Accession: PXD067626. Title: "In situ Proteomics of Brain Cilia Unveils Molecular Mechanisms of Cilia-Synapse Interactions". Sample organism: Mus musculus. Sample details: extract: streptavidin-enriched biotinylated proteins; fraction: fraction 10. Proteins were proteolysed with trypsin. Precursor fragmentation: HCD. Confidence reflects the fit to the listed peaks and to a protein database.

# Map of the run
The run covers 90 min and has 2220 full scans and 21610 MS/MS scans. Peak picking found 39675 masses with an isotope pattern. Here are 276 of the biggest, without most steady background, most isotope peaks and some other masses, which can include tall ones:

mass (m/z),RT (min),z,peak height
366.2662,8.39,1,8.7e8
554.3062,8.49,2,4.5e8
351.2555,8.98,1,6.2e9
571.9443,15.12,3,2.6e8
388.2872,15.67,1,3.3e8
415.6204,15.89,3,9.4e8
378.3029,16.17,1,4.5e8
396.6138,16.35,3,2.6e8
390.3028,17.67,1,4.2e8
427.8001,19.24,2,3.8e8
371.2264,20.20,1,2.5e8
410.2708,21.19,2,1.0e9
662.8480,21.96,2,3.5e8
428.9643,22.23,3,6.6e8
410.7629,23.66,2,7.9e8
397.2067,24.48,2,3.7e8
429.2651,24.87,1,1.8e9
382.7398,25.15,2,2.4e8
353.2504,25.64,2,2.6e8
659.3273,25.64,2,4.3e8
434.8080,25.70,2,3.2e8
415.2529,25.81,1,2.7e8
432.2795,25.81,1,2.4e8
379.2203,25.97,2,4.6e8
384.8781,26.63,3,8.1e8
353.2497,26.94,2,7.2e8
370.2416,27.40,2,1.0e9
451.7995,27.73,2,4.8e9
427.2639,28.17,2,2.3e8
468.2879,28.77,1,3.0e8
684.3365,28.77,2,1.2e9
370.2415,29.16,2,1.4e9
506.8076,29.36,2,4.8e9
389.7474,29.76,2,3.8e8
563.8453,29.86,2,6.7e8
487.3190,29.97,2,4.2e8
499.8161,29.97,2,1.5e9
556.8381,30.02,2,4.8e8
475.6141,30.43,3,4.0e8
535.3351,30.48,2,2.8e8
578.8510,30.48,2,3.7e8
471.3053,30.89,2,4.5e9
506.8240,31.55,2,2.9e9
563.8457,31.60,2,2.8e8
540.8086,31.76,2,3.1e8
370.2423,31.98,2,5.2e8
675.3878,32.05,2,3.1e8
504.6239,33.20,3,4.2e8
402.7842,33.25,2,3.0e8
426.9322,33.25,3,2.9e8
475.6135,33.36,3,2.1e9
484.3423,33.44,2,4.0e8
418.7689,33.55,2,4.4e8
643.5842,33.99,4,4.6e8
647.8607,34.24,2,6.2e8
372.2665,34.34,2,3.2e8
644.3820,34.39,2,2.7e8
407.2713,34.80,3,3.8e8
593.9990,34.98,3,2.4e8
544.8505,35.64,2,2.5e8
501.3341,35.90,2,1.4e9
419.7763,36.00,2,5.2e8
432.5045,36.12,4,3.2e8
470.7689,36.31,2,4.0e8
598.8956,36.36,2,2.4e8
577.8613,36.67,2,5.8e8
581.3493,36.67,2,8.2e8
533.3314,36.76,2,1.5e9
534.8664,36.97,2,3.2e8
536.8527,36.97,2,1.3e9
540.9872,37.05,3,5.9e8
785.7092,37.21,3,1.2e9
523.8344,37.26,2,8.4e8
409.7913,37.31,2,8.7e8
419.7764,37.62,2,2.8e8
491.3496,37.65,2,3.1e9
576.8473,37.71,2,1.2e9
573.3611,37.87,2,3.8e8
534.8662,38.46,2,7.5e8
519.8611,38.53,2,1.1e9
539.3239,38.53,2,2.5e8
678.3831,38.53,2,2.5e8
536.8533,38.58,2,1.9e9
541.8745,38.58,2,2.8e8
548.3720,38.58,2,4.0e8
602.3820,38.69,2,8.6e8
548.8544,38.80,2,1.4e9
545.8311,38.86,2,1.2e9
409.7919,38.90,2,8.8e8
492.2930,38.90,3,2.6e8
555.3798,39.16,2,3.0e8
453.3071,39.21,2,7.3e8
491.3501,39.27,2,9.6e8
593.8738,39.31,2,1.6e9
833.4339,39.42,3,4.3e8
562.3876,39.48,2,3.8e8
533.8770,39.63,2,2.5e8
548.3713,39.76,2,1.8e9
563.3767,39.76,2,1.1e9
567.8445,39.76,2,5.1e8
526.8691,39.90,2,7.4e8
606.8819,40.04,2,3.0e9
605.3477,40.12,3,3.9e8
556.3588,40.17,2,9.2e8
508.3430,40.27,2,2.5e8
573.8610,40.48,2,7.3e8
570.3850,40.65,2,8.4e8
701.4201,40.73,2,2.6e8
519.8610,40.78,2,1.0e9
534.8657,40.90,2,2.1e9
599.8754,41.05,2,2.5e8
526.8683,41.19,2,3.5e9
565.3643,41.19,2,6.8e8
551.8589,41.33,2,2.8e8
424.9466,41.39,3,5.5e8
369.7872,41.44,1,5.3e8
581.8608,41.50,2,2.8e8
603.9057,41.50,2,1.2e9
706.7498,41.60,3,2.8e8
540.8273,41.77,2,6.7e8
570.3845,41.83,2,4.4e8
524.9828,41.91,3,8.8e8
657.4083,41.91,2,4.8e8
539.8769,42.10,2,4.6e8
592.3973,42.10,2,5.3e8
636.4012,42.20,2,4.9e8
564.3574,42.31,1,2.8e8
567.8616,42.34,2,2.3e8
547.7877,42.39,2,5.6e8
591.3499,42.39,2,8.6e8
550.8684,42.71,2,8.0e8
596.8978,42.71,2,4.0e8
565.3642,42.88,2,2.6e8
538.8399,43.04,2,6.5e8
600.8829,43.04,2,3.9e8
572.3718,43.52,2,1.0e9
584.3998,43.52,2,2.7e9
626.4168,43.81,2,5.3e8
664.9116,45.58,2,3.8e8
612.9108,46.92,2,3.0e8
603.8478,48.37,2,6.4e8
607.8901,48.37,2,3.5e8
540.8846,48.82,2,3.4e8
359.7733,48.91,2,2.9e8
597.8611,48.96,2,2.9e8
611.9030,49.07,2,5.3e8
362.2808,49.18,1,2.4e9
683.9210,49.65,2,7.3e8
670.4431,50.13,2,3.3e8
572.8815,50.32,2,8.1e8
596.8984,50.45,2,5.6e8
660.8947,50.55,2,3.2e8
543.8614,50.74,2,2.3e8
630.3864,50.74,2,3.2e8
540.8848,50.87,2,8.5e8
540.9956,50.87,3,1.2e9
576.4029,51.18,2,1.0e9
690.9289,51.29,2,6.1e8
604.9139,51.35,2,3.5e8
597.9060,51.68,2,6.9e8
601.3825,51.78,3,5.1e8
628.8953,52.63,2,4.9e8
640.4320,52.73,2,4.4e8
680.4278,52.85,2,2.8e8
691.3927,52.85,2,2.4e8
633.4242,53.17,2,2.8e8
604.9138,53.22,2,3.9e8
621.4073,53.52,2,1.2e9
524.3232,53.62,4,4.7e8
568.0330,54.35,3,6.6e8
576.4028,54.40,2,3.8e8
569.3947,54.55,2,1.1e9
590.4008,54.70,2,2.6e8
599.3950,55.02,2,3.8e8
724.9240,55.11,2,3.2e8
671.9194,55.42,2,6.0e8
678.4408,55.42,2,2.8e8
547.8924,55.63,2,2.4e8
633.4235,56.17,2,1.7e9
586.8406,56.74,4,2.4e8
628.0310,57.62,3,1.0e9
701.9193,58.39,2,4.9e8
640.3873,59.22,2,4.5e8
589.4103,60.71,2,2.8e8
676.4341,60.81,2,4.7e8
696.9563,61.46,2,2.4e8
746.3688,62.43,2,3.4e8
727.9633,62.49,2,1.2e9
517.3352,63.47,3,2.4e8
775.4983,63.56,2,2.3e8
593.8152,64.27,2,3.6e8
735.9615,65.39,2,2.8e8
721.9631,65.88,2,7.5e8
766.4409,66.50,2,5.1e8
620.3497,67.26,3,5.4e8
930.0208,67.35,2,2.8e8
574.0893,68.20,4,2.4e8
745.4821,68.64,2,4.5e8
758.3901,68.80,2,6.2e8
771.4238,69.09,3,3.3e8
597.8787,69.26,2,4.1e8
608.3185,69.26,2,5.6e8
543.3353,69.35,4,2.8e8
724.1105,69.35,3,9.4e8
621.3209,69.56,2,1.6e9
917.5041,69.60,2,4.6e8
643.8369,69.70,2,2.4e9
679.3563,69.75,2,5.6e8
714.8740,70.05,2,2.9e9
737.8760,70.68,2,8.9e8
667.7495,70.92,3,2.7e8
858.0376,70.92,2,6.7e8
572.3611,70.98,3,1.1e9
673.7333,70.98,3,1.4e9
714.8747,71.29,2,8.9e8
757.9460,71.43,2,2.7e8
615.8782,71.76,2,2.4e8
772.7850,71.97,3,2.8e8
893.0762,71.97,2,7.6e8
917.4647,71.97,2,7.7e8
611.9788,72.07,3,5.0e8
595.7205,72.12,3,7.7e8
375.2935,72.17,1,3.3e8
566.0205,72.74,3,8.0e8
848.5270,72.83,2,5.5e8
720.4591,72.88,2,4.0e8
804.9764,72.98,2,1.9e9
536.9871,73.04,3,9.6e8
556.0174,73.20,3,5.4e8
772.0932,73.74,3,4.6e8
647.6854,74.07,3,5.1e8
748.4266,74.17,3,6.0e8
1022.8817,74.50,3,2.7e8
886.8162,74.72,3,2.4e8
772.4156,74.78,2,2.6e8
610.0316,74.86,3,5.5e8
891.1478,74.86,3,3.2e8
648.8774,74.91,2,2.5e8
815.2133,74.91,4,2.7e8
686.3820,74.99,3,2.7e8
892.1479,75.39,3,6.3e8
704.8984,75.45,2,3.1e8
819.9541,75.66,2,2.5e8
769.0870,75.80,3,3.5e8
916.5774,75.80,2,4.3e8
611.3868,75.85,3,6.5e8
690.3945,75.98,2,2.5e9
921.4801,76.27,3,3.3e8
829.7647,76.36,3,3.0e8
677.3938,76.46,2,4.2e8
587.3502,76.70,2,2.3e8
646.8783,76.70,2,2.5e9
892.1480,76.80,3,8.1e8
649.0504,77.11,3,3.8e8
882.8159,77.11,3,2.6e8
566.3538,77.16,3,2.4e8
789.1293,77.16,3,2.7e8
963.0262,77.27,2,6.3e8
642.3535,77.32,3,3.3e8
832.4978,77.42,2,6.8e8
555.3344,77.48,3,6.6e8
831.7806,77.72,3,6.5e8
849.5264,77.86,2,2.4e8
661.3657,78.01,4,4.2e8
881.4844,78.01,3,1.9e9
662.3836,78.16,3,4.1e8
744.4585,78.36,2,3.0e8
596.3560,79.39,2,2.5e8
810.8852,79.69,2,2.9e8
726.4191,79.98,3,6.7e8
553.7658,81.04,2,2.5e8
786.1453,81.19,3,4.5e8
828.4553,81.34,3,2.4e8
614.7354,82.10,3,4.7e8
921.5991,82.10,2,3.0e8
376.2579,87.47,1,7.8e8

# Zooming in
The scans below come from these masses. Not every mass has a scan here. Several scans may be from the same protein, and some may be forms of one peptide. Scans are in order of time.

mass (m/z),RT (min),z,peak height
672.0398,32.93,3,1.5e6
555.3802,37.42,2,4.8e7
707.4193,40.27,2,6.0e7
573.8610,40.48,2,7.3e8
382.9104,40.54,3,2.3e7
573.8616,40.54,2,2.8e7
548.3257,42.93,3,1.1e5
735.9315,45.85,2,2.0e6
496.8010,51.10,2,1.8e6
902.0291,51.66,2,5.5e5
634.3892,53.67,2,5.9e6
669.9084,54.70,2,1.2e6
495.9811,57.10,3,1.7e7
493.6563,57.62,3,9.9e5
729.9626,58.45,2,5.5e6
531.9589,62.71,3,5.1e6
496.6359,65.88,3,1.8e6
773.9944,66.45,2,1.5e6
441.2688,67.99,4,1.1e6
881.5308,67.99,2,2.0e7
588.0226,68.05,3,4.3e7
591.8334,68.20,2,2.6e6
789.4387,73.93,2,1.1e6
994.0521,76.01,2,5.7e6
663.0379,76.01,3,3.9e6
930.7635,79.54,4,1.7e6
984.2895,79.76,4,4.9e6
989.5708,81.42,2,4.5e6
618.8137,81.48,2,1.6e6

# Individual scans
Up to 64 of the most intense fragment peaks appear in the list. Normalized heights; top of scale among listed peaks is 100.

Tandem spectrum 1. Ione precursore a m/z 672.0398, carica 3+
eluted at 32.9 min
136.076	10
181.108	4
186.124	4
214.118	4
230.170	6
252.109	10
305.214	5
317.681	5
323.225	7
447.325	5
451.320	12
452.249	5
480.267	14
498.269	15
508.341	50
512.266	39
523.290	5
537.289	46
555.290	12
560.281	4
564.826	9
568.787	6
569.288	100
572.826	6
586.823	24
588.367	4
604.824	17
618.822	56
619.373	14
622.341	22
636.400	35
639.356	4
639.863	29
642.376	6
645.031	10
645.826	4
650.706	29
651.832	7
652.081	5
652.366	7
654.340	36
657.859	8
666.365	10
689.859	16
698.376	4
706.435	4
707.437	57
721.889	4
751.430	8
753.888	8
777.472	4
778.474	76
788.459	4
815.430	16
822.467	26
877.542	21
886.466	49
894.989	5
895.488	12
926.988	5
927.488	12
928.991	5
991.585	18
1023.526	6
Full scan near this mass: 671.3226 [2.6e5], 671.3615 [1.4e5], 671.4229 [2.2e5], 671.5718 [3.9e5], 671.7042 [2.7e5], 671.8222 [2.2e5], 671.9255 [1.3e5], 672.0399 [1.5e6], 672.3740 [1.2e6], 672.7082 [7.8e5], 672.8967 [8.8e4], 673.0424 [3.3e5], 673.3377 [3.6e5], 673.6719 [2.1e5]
Fragment ions: 569.288 is b7++, 778.474 is y5, 707.437 is y4, 618.822 is b8++, 508.341 is y2, 886.466 is b5, 512.266 is b6++, 654.340 is b9++, 636.400 is y3, 650.706 is precursor-CH4SO+++, 822.467 is b5-CH4SO, 877.542 is y6, 991.585 is y7, 815.430 is b4, 689.859 is b10++, 619.373 is y3-NH3, 451.320 is y1, 136.076 is imm. Y, 252.109 is internal HN, 666.365 is precursor-NH3+++, 564.826 is y8++, 751.430 is b4-CH4SO, 753.888 is b11++, 652.366 is b3, 1023.526 is b6, 305.214 is intact tag, 452.249 is b1, 560.281 is b7-H2O++, 645.826 is b9-NH3++, 214.118 is internal NV, 588.367 is b3-CH4SO, 186.124 is internal NV-CO
Peptide: [+304.2071]-M[+15.9949]ISYAHNVAAQGK[+304.2071]
Probability: 99%
Protein: Rab GDP dissociation inhibitor alpha (Gdi1, P50396)

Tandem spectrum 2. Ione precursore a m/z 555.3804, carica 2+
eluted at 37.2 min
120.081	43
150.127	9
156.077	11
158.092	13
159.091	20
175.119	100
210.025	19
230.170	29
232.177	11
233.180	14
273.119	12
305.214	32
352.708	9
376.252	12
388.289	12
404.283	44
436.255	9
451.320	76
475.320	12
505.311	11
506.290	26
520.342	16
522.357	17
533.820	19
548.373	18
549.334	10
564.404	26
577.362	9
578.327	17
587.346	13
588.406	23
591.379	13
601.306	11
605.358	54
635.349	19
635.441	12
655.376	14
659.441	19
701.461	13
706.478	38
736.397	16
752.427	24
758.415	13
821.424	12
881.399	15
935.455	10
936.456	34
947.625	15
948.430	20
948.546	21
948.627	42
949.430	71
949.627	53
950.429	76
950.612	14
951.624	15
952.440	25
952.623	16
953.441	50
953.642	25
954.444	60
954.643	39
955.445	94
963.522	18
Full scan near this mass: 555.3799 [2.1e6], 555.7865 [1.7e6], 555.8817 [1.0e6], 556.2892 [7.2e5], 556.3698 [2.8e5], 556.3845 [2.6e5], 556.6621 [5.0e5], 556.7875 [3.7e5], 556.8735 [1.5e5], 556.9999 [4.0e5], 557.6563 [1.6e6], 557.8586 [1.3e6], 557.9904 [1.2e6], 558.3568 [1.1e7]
Fragment ions: no assignments
Peptide: not identified

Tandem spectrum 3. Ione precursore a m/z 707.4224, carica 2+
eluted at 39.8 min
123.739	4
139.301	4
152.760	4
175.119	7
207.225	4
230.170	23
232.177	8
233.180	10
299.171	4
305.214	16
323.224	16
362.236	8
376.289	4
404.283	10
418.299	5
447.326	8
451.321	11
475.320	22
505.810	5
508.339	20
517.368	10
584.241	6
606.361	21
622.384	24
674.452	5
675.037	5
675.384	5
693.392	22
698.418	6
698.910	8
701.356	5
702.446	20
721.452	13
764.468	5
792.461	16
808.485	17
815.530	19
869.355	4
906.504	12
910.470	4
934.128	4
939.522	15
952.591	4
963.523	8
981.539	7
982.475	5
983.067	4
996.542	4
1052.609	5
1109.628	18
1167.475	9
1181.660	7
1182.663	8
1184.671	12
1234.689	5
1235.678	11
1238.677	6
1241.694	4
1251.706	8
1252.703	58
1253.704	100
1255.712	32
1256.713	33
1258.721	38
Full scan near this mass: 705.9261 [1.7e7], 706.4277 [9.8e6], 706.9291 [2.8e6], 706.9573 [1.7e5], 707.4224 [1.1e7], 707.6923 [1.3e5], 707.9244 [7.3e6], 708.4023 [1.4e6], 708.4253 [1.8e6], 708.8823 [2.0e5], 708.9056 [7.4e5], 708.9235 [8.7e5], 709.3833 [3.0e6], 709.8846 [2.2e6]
Fragment ions: 622.384 is y3, 475.320 is b2, 693.392 is b4, 606.361 is b3, 508.339 is y2, 808.485 is y5, 305.214 is intact tag, 792.461 is b5, 939.522 is y6, 721.452 is y4, 906.504 is b6, 451.321 is y1, 362.236 is b1, 447.326 is a2, 698.910 is precursor-NH3++, 963.523 is b7, 698.418 is precursor-H2O++, 675.384 is b4-H2O, 764.468 is a5, 1052.609 is y7
Peptide: [+304.2071]-GIMSVNGK[+304.2071]
Probability: 99%
Protein: Rab GDP dissociation inhibitor alpha (Gdi1, P50396) (or a close relative)

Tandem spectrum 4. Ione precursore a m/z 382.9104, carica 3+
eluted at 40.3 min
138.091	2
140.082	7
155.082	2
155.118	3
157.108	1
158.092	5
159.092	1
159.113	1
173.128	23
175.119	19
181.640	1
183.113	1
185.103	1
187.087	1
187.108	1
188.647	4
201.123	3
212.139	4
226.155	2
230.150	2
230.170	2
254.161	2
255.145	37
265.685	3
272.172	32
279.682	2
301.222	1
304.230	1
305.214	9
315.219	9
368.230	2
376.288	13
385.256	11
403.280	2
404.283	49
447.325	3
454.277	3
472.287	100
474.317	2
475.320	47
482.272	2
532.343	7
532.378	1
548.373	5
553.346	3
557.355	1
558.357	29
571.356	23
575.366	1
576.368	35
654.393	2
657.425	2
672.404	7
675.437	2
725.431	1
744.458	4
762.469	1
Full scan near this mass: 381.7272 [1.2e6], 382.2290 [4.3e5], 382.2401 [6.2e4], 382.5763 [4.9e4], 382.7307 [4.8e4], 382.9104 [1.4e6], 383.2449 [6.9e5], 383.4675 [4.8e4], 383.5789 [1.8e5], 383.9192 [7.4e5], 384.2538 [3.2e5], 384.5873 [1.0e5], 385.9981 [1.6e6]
Fragment ions: 472.287 is y4, 404.283 is b1, 475.320 is b2, 255.145 is y2-NH3, 576.368 is b3, 272.172 is y2, 558.357 is b3-H2O, 571.356 is y5, 173.128 is internal TV-CO, 175.119 is y1, 376.288 is a1, 385.256 is y3, 305.214 is intact tag, 672.404 is y6, 158.092 is y1-NH3, 548.373 is a3, 744.458 is b5-H2O, 201.123 is internal TV, 553.346 is y5-H2O, 447.325 is a2, 454.277 is y4-H2O, 675.437 is b4, 254.161 is y2-H2O, 657.425 is b4-H2O, 654.393 is y6-H2O, 368.230 is y3-NH3, 159.113 is internal VS-CO, 725.431 is y7-H2O, 187.108 is internal VS, 183.113 is internal TV-H2O, 762.469 is b5, 157.108 is y1-H2O
Peptide: [+304.2071]-VATVSLPR
Probability: 99%
Protein: Trypsin (P00761, Sus scrofa), a common contaminant

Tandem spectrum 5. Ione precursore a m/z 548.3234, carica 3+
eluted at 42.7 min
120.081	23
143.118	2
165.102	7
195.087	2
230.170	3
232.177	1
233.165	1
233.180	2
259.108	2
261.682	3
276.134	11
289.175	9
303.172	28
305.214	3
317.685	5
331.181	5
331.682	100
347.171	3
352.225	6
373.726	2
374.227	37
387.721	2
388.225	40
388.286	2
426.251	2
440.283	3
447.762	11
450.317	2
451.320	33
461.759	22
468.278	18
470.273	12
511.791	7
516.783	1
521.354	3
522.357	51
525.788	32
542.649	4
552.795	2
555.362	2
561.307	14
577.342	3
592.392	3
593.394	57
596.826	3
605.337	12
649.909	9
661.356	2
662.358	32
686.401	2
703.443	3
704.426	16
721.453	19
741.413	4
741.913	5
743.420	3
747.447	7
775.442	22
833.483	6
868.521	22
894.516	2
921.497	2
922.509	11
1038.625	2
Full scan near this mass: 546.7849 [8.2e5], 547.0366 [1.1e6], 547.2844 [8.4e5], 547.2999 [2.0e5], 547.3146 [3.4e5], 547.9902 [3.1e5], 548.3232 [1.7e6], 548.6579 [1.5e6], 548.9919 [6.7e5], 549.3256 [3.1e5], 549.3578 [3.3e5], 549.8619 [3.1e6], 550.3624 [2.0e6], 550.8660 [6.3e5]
Fragment ions: 331.682 is b3++, 593.394 is y3, 522.357 is y2, 388.225 is b4++, 451.320 is y1, 525.788 is b6++, 662.358 is b3, 303.172 is b2++, 120.081 is imm. F, 868.521 is y5, 775.442 is b4, 461.759 is b5++, 721.453 is y4, 468.278 is b1, 704.426 is y4-NH3, 561.307 is b7++, 605.337 is b2, 276.134 is internal FQ, 922.509 is b5, 747.447 is a4, 542.649 is precursor-NH3+++, 440.283 is a1, 305.214 is intact tag, 577.342 is a2, 703.443 is y4-H2O, 596.826 is b8++, 261.682 is y2++, 347.171 is internal FQA, 894.516 is a5, 426.251 is y5-NH3++, 195.087 is internal HG, 1038.625 is y7, 552.795 is b7-NH3++, 516.783 is b6-H2O++
Peptide: [+304.2071]-YHGIFQAAK[+304.2071]
Probability: 99%
Protein: Mitochondrial thiamine pyrophosphate carrier (Slc25a19, Q9DAM5)

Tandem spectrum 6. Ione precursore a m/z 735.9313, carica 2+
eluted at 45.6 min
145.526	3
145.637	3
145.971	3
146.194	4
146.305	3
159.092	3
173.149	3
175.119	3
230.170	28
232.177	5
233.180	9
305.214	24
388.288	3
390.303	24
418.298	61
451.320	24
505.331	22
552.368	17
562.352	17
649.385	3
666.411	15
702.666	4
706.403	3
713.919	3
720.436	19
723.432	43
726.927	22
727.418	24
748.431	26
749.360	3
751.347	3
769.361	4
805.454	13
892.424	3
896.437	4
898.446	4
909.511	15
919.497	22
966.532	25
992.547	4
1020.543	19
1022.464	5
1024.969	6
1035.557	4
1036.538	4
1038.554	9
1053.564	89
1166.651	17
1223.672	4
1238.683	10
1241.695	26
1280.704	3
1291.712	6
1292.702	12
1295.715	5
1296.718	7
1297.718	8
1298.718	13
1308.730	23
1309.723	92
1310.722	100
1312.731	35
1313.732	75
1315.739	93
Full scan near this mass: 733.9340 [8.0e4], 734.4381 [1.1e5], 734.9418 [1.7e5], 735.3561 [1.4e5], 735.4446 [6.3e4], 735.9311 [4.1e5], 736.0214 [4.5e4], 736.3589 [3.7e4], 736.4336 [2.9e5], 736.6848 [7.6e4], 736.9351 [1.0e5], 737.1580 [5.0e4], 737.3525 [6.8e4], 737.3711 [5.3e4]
Fragment ions: 1053.564 is y7, 418.298 is b1, 723.432 is y4, 748.431 is b4, 966.532 is y6, 727.418 is precursor-NH3++, 305.214 is intact tag, 451.320 is y1, 390.303 is a1, 919.497 is b6, 726.927 is precursor-H2O++, 505.331 is b2, 1020.543 is b7, 720.436 is a4, 562.352 is b3, 552.368 is y2, 909.511 is y5, 666.411 is y3, 805.454 is b5, 1035.557 is y7-H2O, 1036.538 is y7-NH3, 992.547 is a7, 706.403 is y4-NH3, 159.092 is imm. W, 649.385 is y3-NH3
Peptide: [+304.2071]-ISGWGNTK[+304.2071]
Probability: 99%
Protein: Trypsin (P00761, Sus scrofa), a common contaminant

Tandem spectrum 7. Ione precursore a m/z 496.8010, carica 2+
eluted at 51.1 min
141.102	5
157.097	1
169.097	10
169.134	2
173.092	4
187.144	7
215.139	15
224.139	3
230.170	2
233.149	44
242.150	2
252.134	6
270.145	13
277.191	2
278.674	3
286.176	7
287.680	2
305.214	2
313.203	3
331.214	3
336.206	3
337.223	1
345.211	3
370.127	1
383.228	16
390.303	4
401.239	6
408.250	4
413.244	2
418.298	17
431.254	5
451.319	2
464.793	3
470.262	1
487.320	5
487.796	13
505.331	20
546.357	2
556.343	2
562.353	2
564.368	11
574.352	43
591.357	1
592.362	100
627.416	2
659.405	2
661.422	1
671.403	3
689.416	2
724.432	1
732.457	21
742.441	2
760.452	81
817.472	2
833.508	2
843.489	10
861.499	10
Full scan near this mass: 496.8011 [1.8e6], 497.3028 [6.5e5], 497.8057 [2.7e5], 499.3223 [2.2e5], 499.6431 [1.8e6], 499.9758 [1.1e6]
Fragment ions: 592.362 is b3, 760.452 is b5, 233.149 is y2, 574.352 is b3-H2O, 732.457 is a5, 505.331 is b2, 418.298 is b1, 383.228 is y4-H2O, 215.139 is y2-H2O, 270.145 is internal PAT, 487.796 is precursor-H2O++, 564.368 is a3, 169.097 is internal PA, 843.489 is b6-H2O, 861.499 is b6, 286.176 is y3-H2O, 252.134 is internal PAT-H2O, 401.239 is y4, 141.102 is internal PA-CO, 487.320 is b2-H2O, 390.303 is a1, 173.092 is internal AT, 671.403 is b4-H2O, 305.214 is intact tag, 689.416 is b4, 742.441 is b5-H2O, 833.508 is a6, 661.422 is a4, 470.262 is y5-H2O
Peptide: [+304.2071]-LSSPATL
Probability: 99%
Protein: Trypsin (P00761, Sus scrofa), a common contaminant

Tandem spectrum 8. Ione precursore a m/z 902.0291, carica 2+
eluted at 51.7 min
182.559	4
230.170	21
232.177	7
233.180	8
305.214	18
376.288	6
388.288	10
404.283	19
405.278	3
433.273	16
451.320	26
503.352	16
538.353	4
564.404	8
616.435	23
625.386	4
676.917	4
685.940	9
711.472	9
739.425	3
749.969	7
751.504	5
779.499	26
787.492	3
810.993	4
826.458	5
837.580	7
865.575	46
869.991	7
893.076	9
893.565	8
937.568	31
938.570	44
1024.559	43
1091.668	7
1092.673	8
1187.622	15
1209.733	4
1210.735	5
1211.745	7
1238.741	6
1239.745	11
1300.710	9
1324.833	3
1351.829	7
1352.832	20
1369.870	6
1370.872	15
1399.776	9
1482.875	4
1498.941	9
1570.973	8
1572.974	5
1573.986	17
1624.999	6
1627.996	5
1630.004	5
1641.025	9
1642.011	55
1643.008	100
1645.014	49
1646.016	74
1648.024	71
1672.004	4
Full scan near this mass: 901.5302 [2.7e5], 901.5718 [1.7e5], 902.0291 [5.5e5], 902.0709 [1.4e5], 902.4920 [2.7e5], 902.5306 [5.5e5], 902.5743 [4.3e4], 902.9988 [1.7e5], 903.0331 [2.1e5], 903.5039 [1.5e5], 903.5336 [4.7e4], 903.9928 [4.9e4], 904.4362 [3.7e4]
Fragment ions: 1024.559 is y7, 451.320 is y1, 779.499 is b4, 616.435 is b3, 404.283 is b1, 305.214 is intact tag, 503.352 is b2, 1187.622 is y8, 1399.776 is y10, 1300.710 is y9, 376.288 is a1, 751.504 is a4, 826.458 is y5, 538.353 is y2, 625.386 is y3, 739.425 is y4
Peptide: [+304.2071]-VVLYPTSNSSK[+304.2071]
Probability: 99%
Protein: Calcium-dependent secretion activator 2 (Cadps2, Q8BYR5)
Likely co-fragmented peptide: [+304.2071]-QK[+304.2071]PEFLK[+304.2071] (2+), giving 564.404 is y2, 711.472 is y3, 865.575 is b2, 937.568 is y5, 1091.668 is b4, 1238.741 is b5, 1351.829 is b6, 1369.870 is y6

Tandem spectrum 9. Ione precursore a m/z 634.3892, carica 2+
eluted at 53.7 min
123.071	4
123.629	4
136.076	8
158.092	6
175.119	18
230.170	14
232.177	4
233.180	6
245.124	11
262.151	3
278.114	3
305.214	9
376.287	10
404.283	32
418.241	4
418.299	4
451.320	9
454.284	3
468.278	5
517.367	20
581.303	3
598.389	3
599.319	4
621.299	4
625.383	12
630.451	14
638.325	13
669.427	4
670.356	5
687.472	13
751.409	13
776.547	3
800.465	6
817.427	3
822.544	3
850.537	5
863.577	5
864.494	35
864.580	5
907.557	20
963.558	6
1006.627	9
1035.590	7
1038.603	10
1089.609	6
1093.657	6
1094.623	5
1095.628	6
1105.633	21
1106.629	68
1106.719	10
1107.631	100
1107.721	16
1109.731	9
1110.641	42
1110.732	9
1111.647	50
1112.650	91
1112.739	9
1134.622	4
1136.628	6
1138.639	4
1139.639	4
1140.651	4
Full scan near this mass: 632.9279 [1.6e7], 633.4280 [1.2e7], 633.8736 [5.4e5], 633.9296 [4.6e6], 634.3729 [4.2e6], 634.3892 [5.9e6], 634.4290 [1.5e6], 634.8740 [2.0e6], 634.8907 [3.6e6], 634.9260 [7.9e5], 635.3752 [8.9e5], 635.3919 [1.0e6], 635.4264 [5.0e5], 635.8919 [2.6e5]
Fragment ions: 864.494 is y8, 404.283 is b1, 907.557 is b6, 517.367 is b2, 175.119 is y1, 630.451 is b3, 638.325 is y6, 751.409 is y7, 687.472 is b4, 625.383 is precursor-H2O++, 245.124 is y2-NH3, 376.287 is a1, 305.214 is intact tag, 1006.627 is b7, 136.076 is imm. Y, 158.092 is y1-NH3, 1093.657 is b8, 850.537 is b5, 621.299 is y6-NH3, 418.241 is y4, 581.303 is y5, 262.151 is y2, 278.114 is internal GYG, 822.544 is a5
Peptide: [+304.2071]-VLIGYGVSR
Probability: 99%
Protein: Iron-sulfur clusters transporter ABCB7, mitochondrial (Abcb7, Q61102)

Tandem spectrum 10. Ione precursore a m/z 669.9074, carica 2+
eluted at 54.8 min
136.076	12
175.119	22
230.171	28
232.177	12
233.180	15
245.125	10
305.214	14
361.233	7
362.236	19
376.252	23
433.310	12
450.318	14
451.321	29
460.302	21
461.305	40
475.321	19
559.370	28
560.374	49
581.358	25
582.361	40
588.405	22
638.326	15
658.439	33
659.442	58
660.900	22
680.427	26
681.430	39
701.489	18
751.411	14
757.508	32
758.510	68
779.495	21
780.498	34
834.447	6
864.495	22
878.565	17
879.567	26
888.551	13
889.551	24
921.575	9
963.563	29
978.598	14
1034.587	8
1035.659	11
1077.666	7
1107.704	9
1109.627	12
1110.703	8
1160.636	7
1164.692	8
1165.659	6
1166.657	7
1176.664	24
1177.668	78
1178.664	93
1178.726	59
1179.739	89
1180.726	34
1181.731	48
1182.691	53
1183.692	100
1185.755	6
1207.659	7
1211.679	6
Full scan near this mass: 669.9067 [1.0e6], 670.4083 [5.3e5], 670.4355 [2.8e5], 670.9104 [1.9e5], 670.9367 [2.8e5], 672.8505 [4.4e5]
Relative to scan 9, this peptide measures about 71.04 Da heavier. Recurring here: that scan's y1, y6, y7 and y8. Moved by the same mass: scan 9's b1 to 475.321 (b2 here), b2 to 588.405 (b3 here), b3 to 701.489 (b4 here), b4 to 758.510 (b5 here), b5 to 921.575 (b6 here).
Fragment ions: 758.510 is b5, 963.563 is y9, 376.252 is b1, 588.405 is b3, 175.119 is y1, 864.495 is y8, 660.900 is precursor-H2O++, 475.321 is b2, 701.489 is b4, 638.326 is y6, 305.214 is intact tag, 978.598 is b7, 751.411 is y7, 136.076 is imm. Y, 245.125 is y2-NH3, 921.575 is b6, 1164.692 is b9, 1077.666 is b8
Peptide: [+304.2071]-AVLIGYGVSR
Probability: 99%
Protein: Iron-sulfur clusters transporter ABCB7, mitochondrial (Abcb7, Q61102)

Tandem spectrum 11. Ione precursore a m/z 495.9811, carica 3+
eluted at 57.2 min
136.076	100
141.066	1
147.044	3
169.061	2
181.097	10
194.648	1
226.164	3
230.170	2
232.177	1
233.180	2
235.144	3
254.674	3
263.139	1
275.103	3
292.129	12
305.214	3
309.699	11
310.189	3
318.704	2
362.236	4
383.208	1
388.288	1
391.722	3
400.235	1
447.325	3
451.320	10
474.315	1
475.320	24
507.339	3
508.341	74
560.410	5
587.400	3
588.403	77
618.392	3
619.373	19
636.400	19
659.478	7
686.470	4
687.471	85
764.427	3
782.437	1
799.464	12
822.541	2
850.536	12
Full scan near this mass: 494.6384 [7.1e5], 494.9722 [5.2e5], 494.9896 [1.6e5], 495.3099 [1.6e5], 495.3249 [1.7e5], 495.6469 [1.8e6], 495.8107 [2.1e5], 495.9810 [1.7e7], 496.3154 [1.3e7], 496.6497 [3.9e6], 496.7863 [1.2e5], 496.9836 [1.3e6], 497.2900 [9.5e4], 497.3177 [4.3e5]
Fragment ions: 136.076 is imm. Y, 687.471 is b4, 588.403 is b3, 508.341 is y2, 475.320 is b2, 619.373 is y3-NH3, 636.400 is y3, 850.536 is b5, 799.464 is y4, 292.129 is internal YQ, 451.320 is y1, 659.478 is a4, 560.410 is a3, 362.236 is b1, 226.164 is y1++, 254.674 is y2++, 447.325 is a2, 235.144 is internal VY-CO, 310.189 is y3-NH3++, 305.214 is intact tag, 391.722 is y4-NH3++, 618.392 is y3-H2O, 822.541 is a5, 318.704 is y3++, 400.235 is y4++, 263.139 is internal VY, 782.437 is y4-NH3
Peptide: [+304.2071]-GLLVYQGK[+304.2071]
Probability: 99%
Protein: NADH-cytochrome b5 reductase 3 (Cyb5r3, Q9DCN2)

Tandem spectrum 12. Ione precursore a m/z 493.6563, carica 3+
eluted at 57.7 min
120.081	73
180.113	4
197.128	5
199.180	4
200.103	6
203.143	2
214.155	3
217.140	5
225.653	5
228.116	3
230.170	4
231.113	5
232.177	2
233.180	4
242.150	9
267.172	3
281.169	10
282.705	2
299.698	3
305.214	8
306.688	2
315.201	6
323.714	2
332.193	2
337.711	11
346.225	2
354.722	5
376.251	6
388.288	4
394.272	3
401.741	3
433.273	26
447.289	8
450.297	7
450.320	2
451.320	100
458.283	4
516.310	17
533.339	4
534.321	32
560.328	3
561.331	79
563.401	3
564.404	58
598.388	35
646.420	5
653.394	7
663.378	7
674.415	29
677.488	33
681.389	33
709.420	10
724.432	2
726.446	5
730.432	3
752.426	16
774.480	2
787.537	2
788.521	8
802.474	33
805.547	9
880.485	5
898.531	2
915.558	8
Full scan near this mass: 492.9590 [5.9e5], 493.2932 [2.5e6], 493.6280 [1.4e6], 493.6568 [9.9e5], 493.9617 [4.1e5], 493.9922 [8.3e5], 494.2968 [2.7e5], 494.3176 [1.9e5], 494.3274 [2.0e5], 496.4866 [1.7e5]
Fragment ions: 451.320 is y1, 561.331 is b2, 564.404 is y2, 677.488 is y3, 802.474 is b4, 674.415 is b3, 433.273 is b1, 242.150 is internal QL, 805.547 is y4, 305.214 is intact tag, 788.521 is y4-NH3, 915.558 is b5, 646.420 is a3, 533.339 is a2, 214.155 is internal QL-CO, 787.537 is y4-H2O, 774.480 is a4, 282.705 is y2++, 898.531 is b5-NH3
Peptide: [+304.2071]-QQLQLLK[+304.2071]
Probability: 99%
Protein: Calcium-dependent secretion activator 2 (Cadps2, Q8BYR5)

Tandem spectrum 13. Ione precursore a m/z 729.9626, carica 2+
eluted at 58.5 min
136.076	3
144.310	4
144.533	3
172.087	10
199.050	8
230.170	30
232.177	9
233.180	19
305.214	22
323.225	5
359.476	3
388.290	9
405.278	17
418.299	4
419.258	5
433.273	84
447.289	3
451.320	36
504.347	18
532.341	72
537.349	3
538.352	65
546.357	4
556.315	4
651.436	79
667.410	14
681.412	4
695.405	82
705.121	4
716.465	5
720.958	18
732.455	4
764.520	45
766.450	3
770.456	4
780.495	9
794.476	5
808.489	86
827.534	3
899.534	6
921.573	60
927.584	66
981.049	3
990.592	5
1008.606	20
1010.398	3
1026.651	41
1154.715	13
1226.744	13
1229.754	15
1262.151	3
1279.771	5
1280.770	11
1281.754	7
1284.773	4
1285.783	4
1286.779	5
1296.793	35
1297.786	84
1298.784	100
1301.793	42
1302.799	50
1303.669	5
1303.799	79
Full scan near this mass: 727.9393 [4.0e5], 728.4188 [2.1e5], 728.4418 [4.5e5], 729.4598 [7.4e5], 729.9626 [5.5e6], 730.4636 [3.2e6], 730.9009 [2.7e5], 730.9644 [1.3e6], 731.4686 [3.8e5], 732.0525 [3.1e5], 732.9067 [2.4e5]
Fragment ions: 808.489 is b4, 433.273 is b1, 695.405 is b3, 651.436 is y3, 532.341 is b2, 927.584 is y5, 538.352 is y2, 921.573 is b5, 764.520 is y4, 1026.651 is y6, 451.320 is y1, 305.214 is intact tag, 1008.606 is b6, 504.347 is a2, 720.958 is precursor-H2O++, 405.278 is a1, 667.410 is a3, 780.495 is a4, 990.592 is b6-H2O, 136.076 is imm. Y
Peptide: [+304.2071]-QVYILSK[+304.2071]
Probability: 99%
Protein: Elongation factor Tu, mitochondrial (Tufm, Q8BFR5)

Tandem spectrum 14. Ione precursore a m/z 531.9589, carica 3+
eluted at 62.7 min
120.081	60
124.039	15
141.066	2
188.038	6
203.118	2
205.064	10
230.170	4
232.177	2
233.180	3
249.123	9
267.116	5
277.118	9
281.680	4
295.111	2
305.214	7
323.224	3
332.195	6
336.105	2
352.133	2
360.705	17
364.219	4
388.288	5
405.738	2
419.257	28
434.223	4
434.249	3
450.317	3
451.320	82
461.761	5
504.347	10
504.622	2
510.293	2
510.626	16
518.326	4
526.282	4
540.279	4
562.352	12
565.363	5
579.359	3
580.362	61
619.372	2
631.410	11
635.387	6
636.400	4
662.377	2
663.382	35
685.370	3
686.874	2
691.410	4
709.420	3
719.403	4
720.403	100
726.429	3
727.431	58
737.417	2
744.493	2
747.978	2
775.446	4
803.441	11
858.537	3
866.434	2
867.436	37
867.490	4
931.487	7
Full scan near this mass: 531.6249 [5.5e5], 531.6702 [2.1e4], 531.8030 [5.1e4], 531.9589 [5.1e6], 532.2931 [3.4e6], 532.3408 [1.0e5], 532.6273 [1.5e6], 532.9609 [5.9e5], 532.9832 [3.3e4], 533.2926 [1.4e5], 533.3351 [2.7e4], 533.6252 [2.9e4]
Fragment ions: 720.403 is b4, 451.320 is y1, 580.362 is y2, 120.081 is imm. F, 727.431 is y3, 867.436 is b5, 663.382 is b3, 419.257 is b1, 510.626 is precursor-CH4SO+++, 562.352 is y2-H2O, 803.441 is b5-CH4SO, 504.347 is a2, 205.064 is internal GM[+15.9949], 277.118 is internal FE, 249.123 is internal FE-CO, 931.487 is y5, 305.214 is intact tag, 635.387 is a3, 267.116 is internal M[+15.9949]F-CO, 526.282 is precursor-NH3+++, 281.680 is y2-H2O++, 867.490 is y5-CH4SO, 364.219 is y3++, 709.420 is y3-H2O, 295.111 is internal M[+15.9949]F, 352.133 is internal GM[+15.9949]F, 336.105 is internal MGM[+15.9949]
Peptide: [+304.2071]-NLMGM[+15.9949]FEK[+304.2071]
Probability: 99%
Protein: Rab GDP dissociation inhibitor alpha (Gdi1, P50396)

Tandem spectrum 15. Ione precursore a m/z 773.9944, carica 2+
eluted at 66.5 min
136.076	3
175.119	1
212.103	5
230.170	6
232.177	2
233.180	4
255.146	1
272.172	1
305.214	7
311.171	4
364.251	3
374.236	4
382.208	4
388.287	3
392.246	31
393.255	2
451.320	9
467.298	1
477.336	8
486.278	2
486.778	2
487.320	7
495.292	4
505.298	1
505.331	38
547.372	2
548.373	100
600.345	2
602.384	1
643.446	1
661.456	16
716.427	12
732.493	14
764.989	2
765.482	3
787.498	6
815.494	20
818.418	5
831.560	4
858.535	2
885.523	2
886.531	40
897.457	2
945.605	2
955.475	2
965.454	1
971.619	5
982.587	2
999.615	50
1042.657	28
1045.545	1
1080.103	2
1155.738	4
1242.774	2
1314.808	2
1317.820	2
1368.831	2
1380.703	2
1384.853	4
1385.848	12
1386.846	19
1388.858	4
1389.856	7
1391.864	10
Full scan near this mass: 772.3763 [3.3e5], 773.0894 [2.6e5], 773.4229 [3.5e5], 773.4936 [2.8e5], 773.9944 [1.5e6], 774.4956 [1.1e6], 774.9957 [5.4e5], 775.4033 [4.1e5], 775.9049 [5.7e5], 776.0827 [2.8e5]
Fragment ions: 548.373 is y2, 999.615 is b7, 886.531 is b6, 505.331 is b2, 392.246 is b1, 1042.657 is y7, 815.494 is b5, 661.456 is y3, 732.493 is y4, 716.427 is b4, 451.320 is y1, 477.336 is a2, 487.320 is b2-H2O, 305.214 is intact tag, 787.498 is a5, 971.619 is a7, 212.103 is internal PN, 1155.738 is y8, 495.292 is internal PNVAL, 311.171 is internal PNV, 382.208 is internal PNVA, 831.560 is y5, 765.482 is precursor-NH3++, 364.251 is a1, 858.535 is a6, 764.989 is precursor-H2O++, 945.605 is y6, 982.587 is b7-NH3, 602.384 is b3, 643.446 is y3-H2O
Peptide: [+304.2071]-SLPNVALPK[+304.2071]
Probability: 99%
Protein: Calcium-dependent secretion activator 2 (Cadps2, Q8BYR5)

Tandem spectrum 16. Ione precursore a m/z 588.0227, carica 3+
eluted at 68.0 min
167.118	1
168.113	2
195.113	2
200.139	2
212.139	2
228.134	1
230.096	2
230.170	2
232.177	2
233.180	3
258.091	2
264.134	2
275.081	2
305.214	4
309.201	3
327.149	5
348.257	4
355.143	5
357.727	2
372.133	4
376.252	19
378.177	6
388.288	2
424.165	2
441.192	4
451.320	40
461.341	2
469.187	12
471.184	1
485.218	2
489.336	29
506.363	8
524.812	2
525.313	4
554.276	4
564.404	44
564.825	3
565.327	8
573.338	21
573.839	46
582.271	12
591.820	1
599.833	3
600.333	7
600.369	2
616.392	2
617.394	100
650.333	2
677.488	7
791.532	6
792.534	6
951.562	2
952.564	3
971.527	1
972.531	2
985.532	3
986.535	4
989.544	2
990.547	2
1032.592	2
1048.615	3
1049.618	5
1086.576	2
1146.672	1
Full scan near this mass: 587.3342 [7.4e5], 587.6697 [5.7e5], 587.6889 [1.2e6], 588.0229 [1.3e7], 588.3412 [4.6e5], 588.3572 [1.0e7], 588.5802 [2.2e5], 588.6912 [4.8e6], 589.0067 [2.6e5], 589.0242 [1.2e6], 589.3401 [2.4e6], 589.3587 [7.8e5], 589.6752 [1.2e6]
Fragment ions: 617.394 is b3, 564.404 is y2, 451.320 is y1, 489.336 is b2, 573.338 is y7++, 376.252 is b1, 469.187 is internal PPC[+57.0215]N, 582.271 is internal PPC[+57.0215]NL, 677.488 is y3, 792.534 is y4 isotope, 791.532 is y4, 355.143 is internal PPC[+57.0215], 305.214 is intact tag, 372.133 is internal PC[+57.0215]N, 348.257 is a1, 564.825 is y7-NH3++, 1048.615 is y6, 524.812 is y6++, 200.139 is internal NL-CO, 461.341 is a2, 951.562 is y5, 258.091 is internal PC[+57.0215], 485.218 is internal PC[+57.0215]NL, 230.096 is internal PC[+57.0215]-CO, 600.369 is b3-NH3, 275.081 is internal C[+57.0215]N, 195.113 is internal PP, 228.134 is internal NL, 167.118 is internal PP-CO, 971.527 is b6
Peptide: [+304.2071]-ALQPPC[+57.0215]NLLK[+304.2071]
Probability: 99%
Protein: Long-chain-fatty-acid--CoA ligase 6 (Acsl6, Q91WC3)

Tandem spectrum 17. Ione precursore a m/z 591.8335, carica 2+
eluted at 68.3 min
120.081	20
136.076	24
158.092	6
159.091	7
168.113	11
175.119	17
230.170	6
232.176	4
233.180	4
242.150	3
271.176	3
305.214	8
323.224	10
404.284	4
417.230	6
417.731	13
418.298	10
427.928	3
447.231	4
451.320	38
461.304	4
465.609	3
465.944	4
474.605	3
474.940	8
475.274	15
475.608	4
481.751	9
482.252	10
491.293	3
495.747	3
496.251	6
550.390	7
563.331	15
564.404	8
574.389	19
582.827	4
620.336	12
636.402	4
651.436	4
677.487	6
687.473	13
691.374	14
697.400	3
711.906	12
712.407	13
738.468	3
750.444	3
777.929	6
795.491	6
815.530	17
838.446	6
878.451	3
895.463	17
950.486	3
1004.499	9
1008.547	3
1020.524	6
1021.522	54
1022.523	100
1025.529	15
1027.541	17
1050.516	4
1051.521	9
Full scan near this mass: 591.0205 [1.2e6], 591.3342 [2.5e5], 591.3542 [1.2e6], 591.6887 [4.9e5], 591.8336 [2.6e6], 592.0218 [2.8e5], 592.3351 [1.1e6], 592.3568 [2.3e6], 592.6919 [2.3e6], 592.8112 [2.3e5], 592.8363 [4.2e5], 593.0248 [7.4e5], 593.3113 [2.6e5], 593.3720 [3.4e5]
Fragment ions: 120.081 is imm. F, 175.119 is y1, 895.463 is b5, 563.331 is y5, 691.374 is b3, 620.336 is b2, 305.214 is intact tag, 159.091 is imm. W, 838.446 is b4, 158.092 is y1-NH3, 582.827 is precursor-H2O++, 491.293 is b1, 271.176 is y2-NH3, 1008.547 is b6
Peptide: [+304.2071]-WEAFGLR
Probability: 95%
Protein: Midasin (Mdn1, A2ANY6)

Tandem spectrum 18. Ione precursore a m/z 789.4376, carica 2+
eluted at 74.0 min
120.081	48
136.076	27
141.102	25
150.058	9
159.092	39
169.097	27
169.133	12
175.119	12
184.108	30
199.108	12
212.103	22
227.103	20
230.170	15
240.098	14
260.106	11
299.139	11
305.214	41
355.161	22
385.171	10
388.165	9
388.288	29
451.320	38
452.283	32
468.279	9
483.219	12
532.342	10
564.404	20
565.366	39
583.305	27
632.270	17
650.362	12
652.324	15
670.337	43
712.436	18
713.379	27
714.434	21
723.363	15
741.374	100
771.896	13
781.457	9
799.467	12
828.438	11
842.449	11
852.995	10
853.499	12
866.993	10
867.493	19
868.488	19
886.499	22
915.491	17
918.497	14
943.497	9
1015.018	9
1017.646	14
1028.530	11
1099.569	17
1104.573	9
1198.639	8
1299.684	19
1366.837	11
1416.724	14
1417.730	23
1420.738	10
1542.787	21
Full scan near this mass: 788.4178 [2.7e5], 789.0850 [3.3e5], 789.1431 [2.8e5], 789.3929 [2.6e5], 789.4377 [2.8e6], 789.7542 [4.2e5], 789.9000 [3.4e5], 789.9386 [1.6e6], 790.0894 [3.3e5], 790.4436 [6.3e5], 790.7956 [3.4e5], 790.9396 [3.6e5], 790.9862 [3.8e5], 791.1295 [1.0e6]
Fragment ions: 120.081 is imm. F, 305.214 is intact tag, 451.320 is y1, 915.491 is y5, 1028.530 is y6-H2O, 532.342 is b2
Peptide: [+304.2071]-NLMGMFEK[+304.2071]
Probability: 35%
Protein: Rab GDP dissociation inhibitor alpha (Gdi1, P50396), if the peptide is right

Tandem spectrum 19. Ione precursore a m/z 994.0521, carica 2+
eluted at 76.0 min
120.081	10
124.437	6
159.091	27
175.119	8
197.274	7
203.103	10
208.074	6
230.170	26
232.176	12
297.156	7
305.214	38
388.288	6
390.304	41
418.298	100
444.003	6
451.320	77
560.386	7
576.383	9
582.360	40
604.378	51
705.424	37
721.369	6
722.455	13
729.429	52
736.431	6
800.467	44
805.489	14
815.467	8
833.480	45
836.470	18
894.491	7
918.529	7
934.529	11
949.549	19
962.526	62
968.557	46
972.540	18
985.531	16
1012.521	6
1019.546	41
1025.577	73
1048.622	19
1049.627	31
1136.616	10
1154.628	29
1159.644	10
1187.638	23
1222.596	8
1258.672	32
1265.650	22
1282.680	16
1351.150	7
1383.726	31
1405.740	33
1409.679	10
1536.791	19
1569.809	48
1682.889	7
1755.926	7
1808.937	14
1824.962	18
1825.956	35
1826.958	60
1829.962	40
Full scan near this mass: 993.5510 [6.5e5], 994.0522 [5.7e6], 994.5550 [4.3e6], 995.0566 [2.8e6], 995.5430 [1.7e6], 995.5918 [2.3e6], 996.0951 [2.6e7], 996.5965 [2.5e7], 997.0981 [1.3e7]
Fragment ions: 418.298 is b1, 451.320 is y1, 1025.577 is y7, 962.526 is b5, 729.429 is y3, 604.378 is b2, 1569.809 is y11, 968.557 is y6, 833.480 is b4, 800.467 is y4, 1019.546 is b6, 390.304 is a1, 582.360 is y2, 305.214 is intact tag, 705.424 is b3, 1405.740 is b10, 1258.672 is b9, 1383.726 is y10, 1154.628 is y8, 159.091 is imm. W, 1187.638 is b8, 1265.650 is y9-NH3, 1536.791 is b11, 1282.680 is y9, 985.531 is precursor-NH3++, 805.489 is a4, 934.529 is a5, 1159.644 is a8, 1136.616 is y8-H2O, 120.081 is imm. F, 576.383 is a2, 815.467 is b4-H2O, 297.156 is internal GPAA
Peptide: [+304.2071]-LWTQEGPAAFMK[+304.2071]
Probability: 99%
Protein: Mitochondrial glutamate carrier 2 (Slc25a18, Q9DB41)

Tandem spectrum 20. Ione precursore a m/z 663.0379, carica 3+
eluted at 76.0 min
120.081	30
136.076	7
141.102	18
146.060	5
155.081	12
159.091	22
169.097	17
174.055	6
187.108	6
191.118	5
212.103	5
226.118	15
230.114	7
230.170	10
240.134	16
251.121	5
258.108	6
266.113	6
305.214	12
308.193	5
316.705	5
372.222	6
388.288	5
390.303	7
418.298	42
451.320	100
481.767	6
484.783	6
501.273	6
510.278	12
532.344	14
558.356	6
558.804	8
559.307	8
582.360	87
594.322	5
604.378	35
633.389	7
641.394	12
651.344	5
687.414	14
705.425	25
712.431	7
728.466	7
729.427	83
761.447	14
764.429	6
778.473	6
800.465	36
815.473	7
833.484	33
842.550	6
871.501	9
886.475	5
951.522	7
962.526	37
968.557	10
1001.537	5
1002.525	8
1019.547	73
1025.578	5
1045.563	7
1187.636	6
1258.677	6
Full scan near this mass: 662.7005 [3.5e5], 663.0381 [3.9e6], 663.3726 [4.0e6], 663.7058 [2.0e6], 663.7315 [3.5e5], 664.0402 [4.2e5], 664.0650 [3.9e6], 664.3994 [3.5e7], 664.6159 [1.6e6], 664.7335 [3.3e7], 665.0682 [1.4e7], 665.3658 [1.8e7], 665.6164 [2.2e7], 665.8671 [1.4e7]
The same neutral mass as scan 19, at another charge and at about the same time. Recurring here: that scan's b8, b9, y1, y2, y3, y4, y6 and y7.
Fragment ions: 451.320 is y1, 582.360 is y2, 729.427 is y3, 1019.547 is b6, 418.298 is b1, 962.526 is b5, 800.465 is y4, 604.378 is b2, 833.484 is b4, 120.081 is imm. F, 705.425 is b3, 159.091 is imm. W, 141.102 is internal PA-CO, 169.097 is internal PA, 240.134 is internal PAA, 226.118 is internal GPA, 687.414 is b3-H2O, 305.214 is intact tag, 155.081 is internal GP, 968.557 is y6, 871.501 is y5, 1002.525 is b6-NH3, 230.114 is internal TQ, 815.473 is b4-H2O, 951.522 is y6-NH3, 390.303 is a1, 1258.677 is b9, 258.108 is internal QE, 484.783 is y6++, 1187.636 is b8, 212.103 is internal TQ-H2O, 1025.578 is y7, 1001.537 is b6-H2O
Peptide: [+304.2071]-LWTQEGPAAFMK[+304.2071]
Probability: 99%
Protein: Mitochondrial glutamate carrier 2 (Slc25a18, Q9DB41)

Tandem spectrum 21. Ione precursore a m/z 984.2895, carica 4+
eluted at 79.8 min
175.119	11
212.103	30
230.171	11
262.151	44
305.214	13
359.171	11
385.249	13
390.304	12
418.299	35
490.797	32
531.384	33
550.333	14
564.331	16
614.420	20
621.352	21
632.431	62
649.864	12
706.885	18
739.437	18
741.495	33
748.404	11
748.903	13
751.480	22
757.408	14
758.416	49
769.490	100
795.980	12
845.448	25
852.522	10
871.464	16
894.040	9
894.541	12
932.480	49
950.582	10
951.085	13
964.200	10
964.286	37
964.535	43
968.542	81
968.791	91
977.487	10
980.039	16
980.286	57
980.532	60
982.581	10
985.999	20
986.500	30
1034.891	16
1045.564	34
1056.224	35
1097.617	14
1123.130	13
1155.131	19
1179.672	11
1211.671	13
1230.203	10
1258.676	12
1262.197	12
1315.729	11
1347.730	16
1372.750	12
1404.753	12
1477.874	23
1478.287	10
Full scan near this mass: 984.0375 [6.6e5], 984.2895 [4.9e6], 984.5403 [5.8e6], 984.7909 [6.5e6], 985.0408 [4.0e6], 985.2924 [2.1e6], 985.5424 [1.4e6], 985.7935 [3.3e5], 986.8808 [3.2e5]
Fragment ions: 769.490 is b4, 632.431 is b3, 980.532 is precursor-NH3++++ 2nd isotope, 980.286 is precursor-NH3++++ isotope, 758.416 is y7, 932.480 is y9, 262.151 is y2, 418.299 is b1, 1045.564 is y10, 741.495 is a4, 531.384 is b2, 490.797 is b6++, 986.500 is b15++ isotope, 212.103 is internal PN, 845.448 is y8, 1477.874 is y11, 751.480 is b4-H2O, 621.352 is b8++, 985.999 is b15++, 614.420 is b3-H2O, 739.437 is y11++, 706.885 is b10++, 980.039 is precursor-NH3++++, 871.464 is b13++, 564.331 is b7++, 757.408 is b11++, 951.085 is y15-CH4SO++ isotope, 305.214 is intact tag, 385.249 is b4++, 748.903 is b11-H2O++ isotope, 390.304 is a1, 649.864 is b9++, 795.980 is y12++, 359.171 is y3-NH3, 748.404 is b11-H2O++, 175.119 is y1, 852.522 is y13++, 982.581 is y15++, 977.487 is b15-NH3++, 950.582 is y15-CH4SO++
Peptide: [+304.2071]-IITHPNFNGNTLDNDIM[+15.9949]LIK[+304.2071]LSSPATLNSR
Probability: 99%
Protein: Trypsin (P00761, Sus scrofa), a common contaminant

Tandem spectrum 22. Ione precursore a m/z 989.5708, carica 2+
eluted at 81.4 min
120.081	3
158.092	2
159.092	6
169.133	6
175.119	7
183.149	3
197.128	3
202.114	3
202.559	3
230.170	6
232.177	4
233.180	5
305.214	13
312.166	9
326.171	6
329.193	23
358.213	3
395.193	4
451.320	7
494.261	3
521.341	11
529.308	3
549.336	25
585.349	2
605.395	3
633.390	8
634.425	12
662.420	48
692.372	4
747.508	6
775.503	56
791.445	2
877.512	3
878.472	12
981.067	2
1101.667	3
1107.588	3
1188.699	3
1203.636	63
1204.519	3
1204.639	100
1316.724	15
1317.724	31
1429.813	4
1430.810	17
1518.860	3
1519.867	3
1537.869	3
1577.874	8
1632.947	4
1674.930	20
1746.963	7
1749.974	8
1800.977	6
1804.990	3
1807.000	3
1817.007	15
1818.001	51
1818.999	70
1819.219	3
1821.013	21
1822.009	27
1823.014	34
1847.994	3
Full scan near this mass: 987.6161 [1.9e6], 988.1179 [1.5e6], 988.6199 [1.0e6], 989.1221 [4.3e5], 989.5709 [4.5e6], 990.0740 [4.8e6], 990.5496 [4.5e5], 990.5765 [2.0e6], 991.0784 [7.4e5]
Fragment ions: 1203.636 is y11, 775.503 is b4, 662.420 is b3, 549.336 is b2, 329.193 is y3, 1316.724 is y12, 305.214 is intact tag, 634.425 is a3, 878.472 is y8, 521.341 is a2, 312.166 is y3-NH3, 175.119 is y1, 747.508 is a4, 326.171 is internal PVE, 1429.813 is y13, 692.372 is y6, 120.081 is imm. F, 529.308 is y5, 1519.867 is b11-H2O isotope, 1518.860 is b11-H2O, 791.445 is y7, 158.092 is y1-NH3
Peptide: [+304.2071]-PFLLPVESVYSIPGR
Probability: 99%
Protein: Elongation factor Tu, mitochondrial (Tufm, Q8BFR5)

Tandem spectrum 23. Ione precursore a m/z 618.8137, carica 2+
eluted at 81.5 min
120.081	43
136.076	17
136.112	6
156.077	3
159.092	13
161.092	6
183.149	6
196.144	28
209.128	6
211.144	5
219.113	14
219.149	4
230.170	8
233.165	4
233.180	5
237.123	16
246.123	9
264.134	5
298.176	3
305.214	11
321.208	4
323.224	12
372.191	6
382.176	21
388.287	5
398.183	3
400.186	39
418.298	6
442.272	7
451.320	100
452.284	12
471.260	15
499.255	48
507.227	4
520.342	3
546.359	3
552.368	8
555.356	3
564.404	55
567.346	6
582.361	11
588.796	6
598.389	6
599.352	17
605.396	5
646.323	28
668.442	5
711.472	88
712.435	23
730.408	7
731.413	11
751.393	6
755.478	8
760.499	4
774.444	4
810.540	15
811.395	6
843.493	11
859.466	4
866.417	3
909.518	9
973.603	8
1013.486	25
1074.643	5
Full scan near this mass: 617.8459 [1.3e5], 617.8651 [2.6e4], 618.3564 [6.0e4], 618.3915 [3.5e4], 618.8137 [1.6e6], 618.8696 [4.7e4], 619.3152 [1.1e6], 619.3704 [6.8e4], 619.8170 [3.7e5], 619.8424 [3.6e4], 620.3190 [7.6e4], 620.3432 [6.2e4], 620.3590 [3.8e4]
Fragment ions: no assignments
Peptide: none found

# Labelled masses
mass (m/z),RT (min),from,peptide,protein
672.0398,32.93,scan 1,[+304.2071]-M[+15.9949]ISYAHNVAAQGK[+304.2071],Gdi1
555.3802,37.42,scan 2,not assigned,-
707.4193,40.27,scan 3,[+304.2071]-GIMSVNGK[+304.2071],Gdi1 (or a close relative)
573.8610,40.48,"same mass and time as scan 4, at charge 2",[+304.2071]-VATVSLPR,"Trypsin (P00761) of Sus scrofa, a contaminant"
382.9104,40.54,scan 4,[+304.2071]-VATVSLPR,"Trypsin (P00761) of Sus scrofa, a contaminant"
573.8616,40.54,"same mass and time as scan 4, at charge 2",[+304.2071]-VATVSLPR,"Trypsin (P00761) of Sus scrofa, a contaminant"
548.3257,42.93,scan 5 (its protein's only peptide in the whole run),[+304.2071]-YHGIFQAAK[+304.2071],Slc25a19 (rests on one peptide)
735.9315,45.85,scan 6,[+304.2071]-ISGWGNTK[+304.2071],"Trypsin (P00761) of Sus scrofa, a contaminant"
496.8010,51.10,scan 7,[+304.2071]-LSSPATL,"Trypsin (P00761) of Sus scrofa, a contaminant"
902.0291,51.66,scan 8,[+304.2071]-VVLYPTSNSSK[+304.2071],Cadps2
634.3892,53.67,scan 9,[+304.2071]-VLIGYGVSR,Abcb7
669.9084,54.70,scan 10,[+304.2071]-AVLIGYGVSR,Abcb7
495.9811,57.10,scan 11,[+304.2071]-GLLVYQGK[+304.2071],Cyb5r3
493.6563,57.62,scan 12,[+304.2071]-QQLQLLK[+304.2071],Cadps2
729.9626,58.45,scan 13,[+304.2071]-QVYILSK[+304.2071],Tufm
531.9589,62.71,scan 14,[+304.2071]-NLMGM[+15.9949]FEK[+304.2071],Gdi1
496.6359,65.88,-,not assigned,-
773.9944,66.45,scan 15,[+304.2071]-SLPNVALPK[+304.2071],Cadps2
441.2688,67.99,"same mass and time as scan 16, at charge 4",[+304.2071]-ALQPPC[+57.0215]NLLK[+304.2071],Acsl6
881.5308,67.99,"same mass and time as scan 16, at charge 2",[+304.2071]-ALQPPC[+57.0215]NLLK[+304.2071],Acsl6
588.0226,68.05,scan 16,[+304.2071]-ALQPPC[+57.0215]NLLK[+304.2071],Acsl6
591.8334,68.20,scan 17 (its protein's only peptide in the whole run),[+304.2071]-WEAFGLR,Mdn1 (rests on one peptide)
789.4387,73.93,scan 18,[+304.2071]-NLMGMFEK[+304.2071] (only a guess),"Gdi1, if the peptide is right"
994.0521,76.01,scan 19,[+304.2071]-LWTQEGPAAFMK[+304.2071],Slc25a18
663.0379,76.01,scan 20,[+304.2071]-LWTQEGPAAFMK[+304.2071],Slc25a18
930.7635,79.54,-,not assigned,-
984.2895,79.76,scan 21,[+304.2071]-IITHPNFNGNTLDNDIM[+15.9949]LIK[+304.2071]LSSPATLNSR,"Trypsin (P00761) of Sus scrofa, a contaminant"
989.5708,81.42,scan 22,[+304.2071]-PFLLPVESVYSIPGR,Tufm
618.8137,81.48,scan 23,not assigned,-

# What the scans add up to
- Scans 1, 3 and 14: 3 peptides of Rab GDP dissociation inhibitor alpha (Gdi1, P50396). These scans cover residues 21-28, 130-137 and 336-348 of its 447 residues. 1 of the peptides could also come from a close relative. Scan 18 may belong here too.
- Scans 4, 6, 7 and 21: 4 peptides of Trypsin (P00761, Sus scrofa), a common contaminant. These scans cover residues 78-115 and 126-133 of its 231 residues.
- Scans 8, 12 and 15: 3 peptides of Calcium-dependent secretion activator 2 (Cadps2, Q8BYR5). These scans cover residues 120-126, 450-460 and 969-977 of its 1297 residues.
- Scans 9 and 10: 2 peptides of Iron-sulfur clusters transporter ABCB7, mitochondrial (Abcb7, Q61102). These scans cover residues 191-200 of its 752 residues.
- Scans 13 and 22: 2 peptides of Elongation factor Tu, mitochondrial (Tufm, Q8BFR5). These scans cover residues 257-271 and 355-361 of its 452 residues.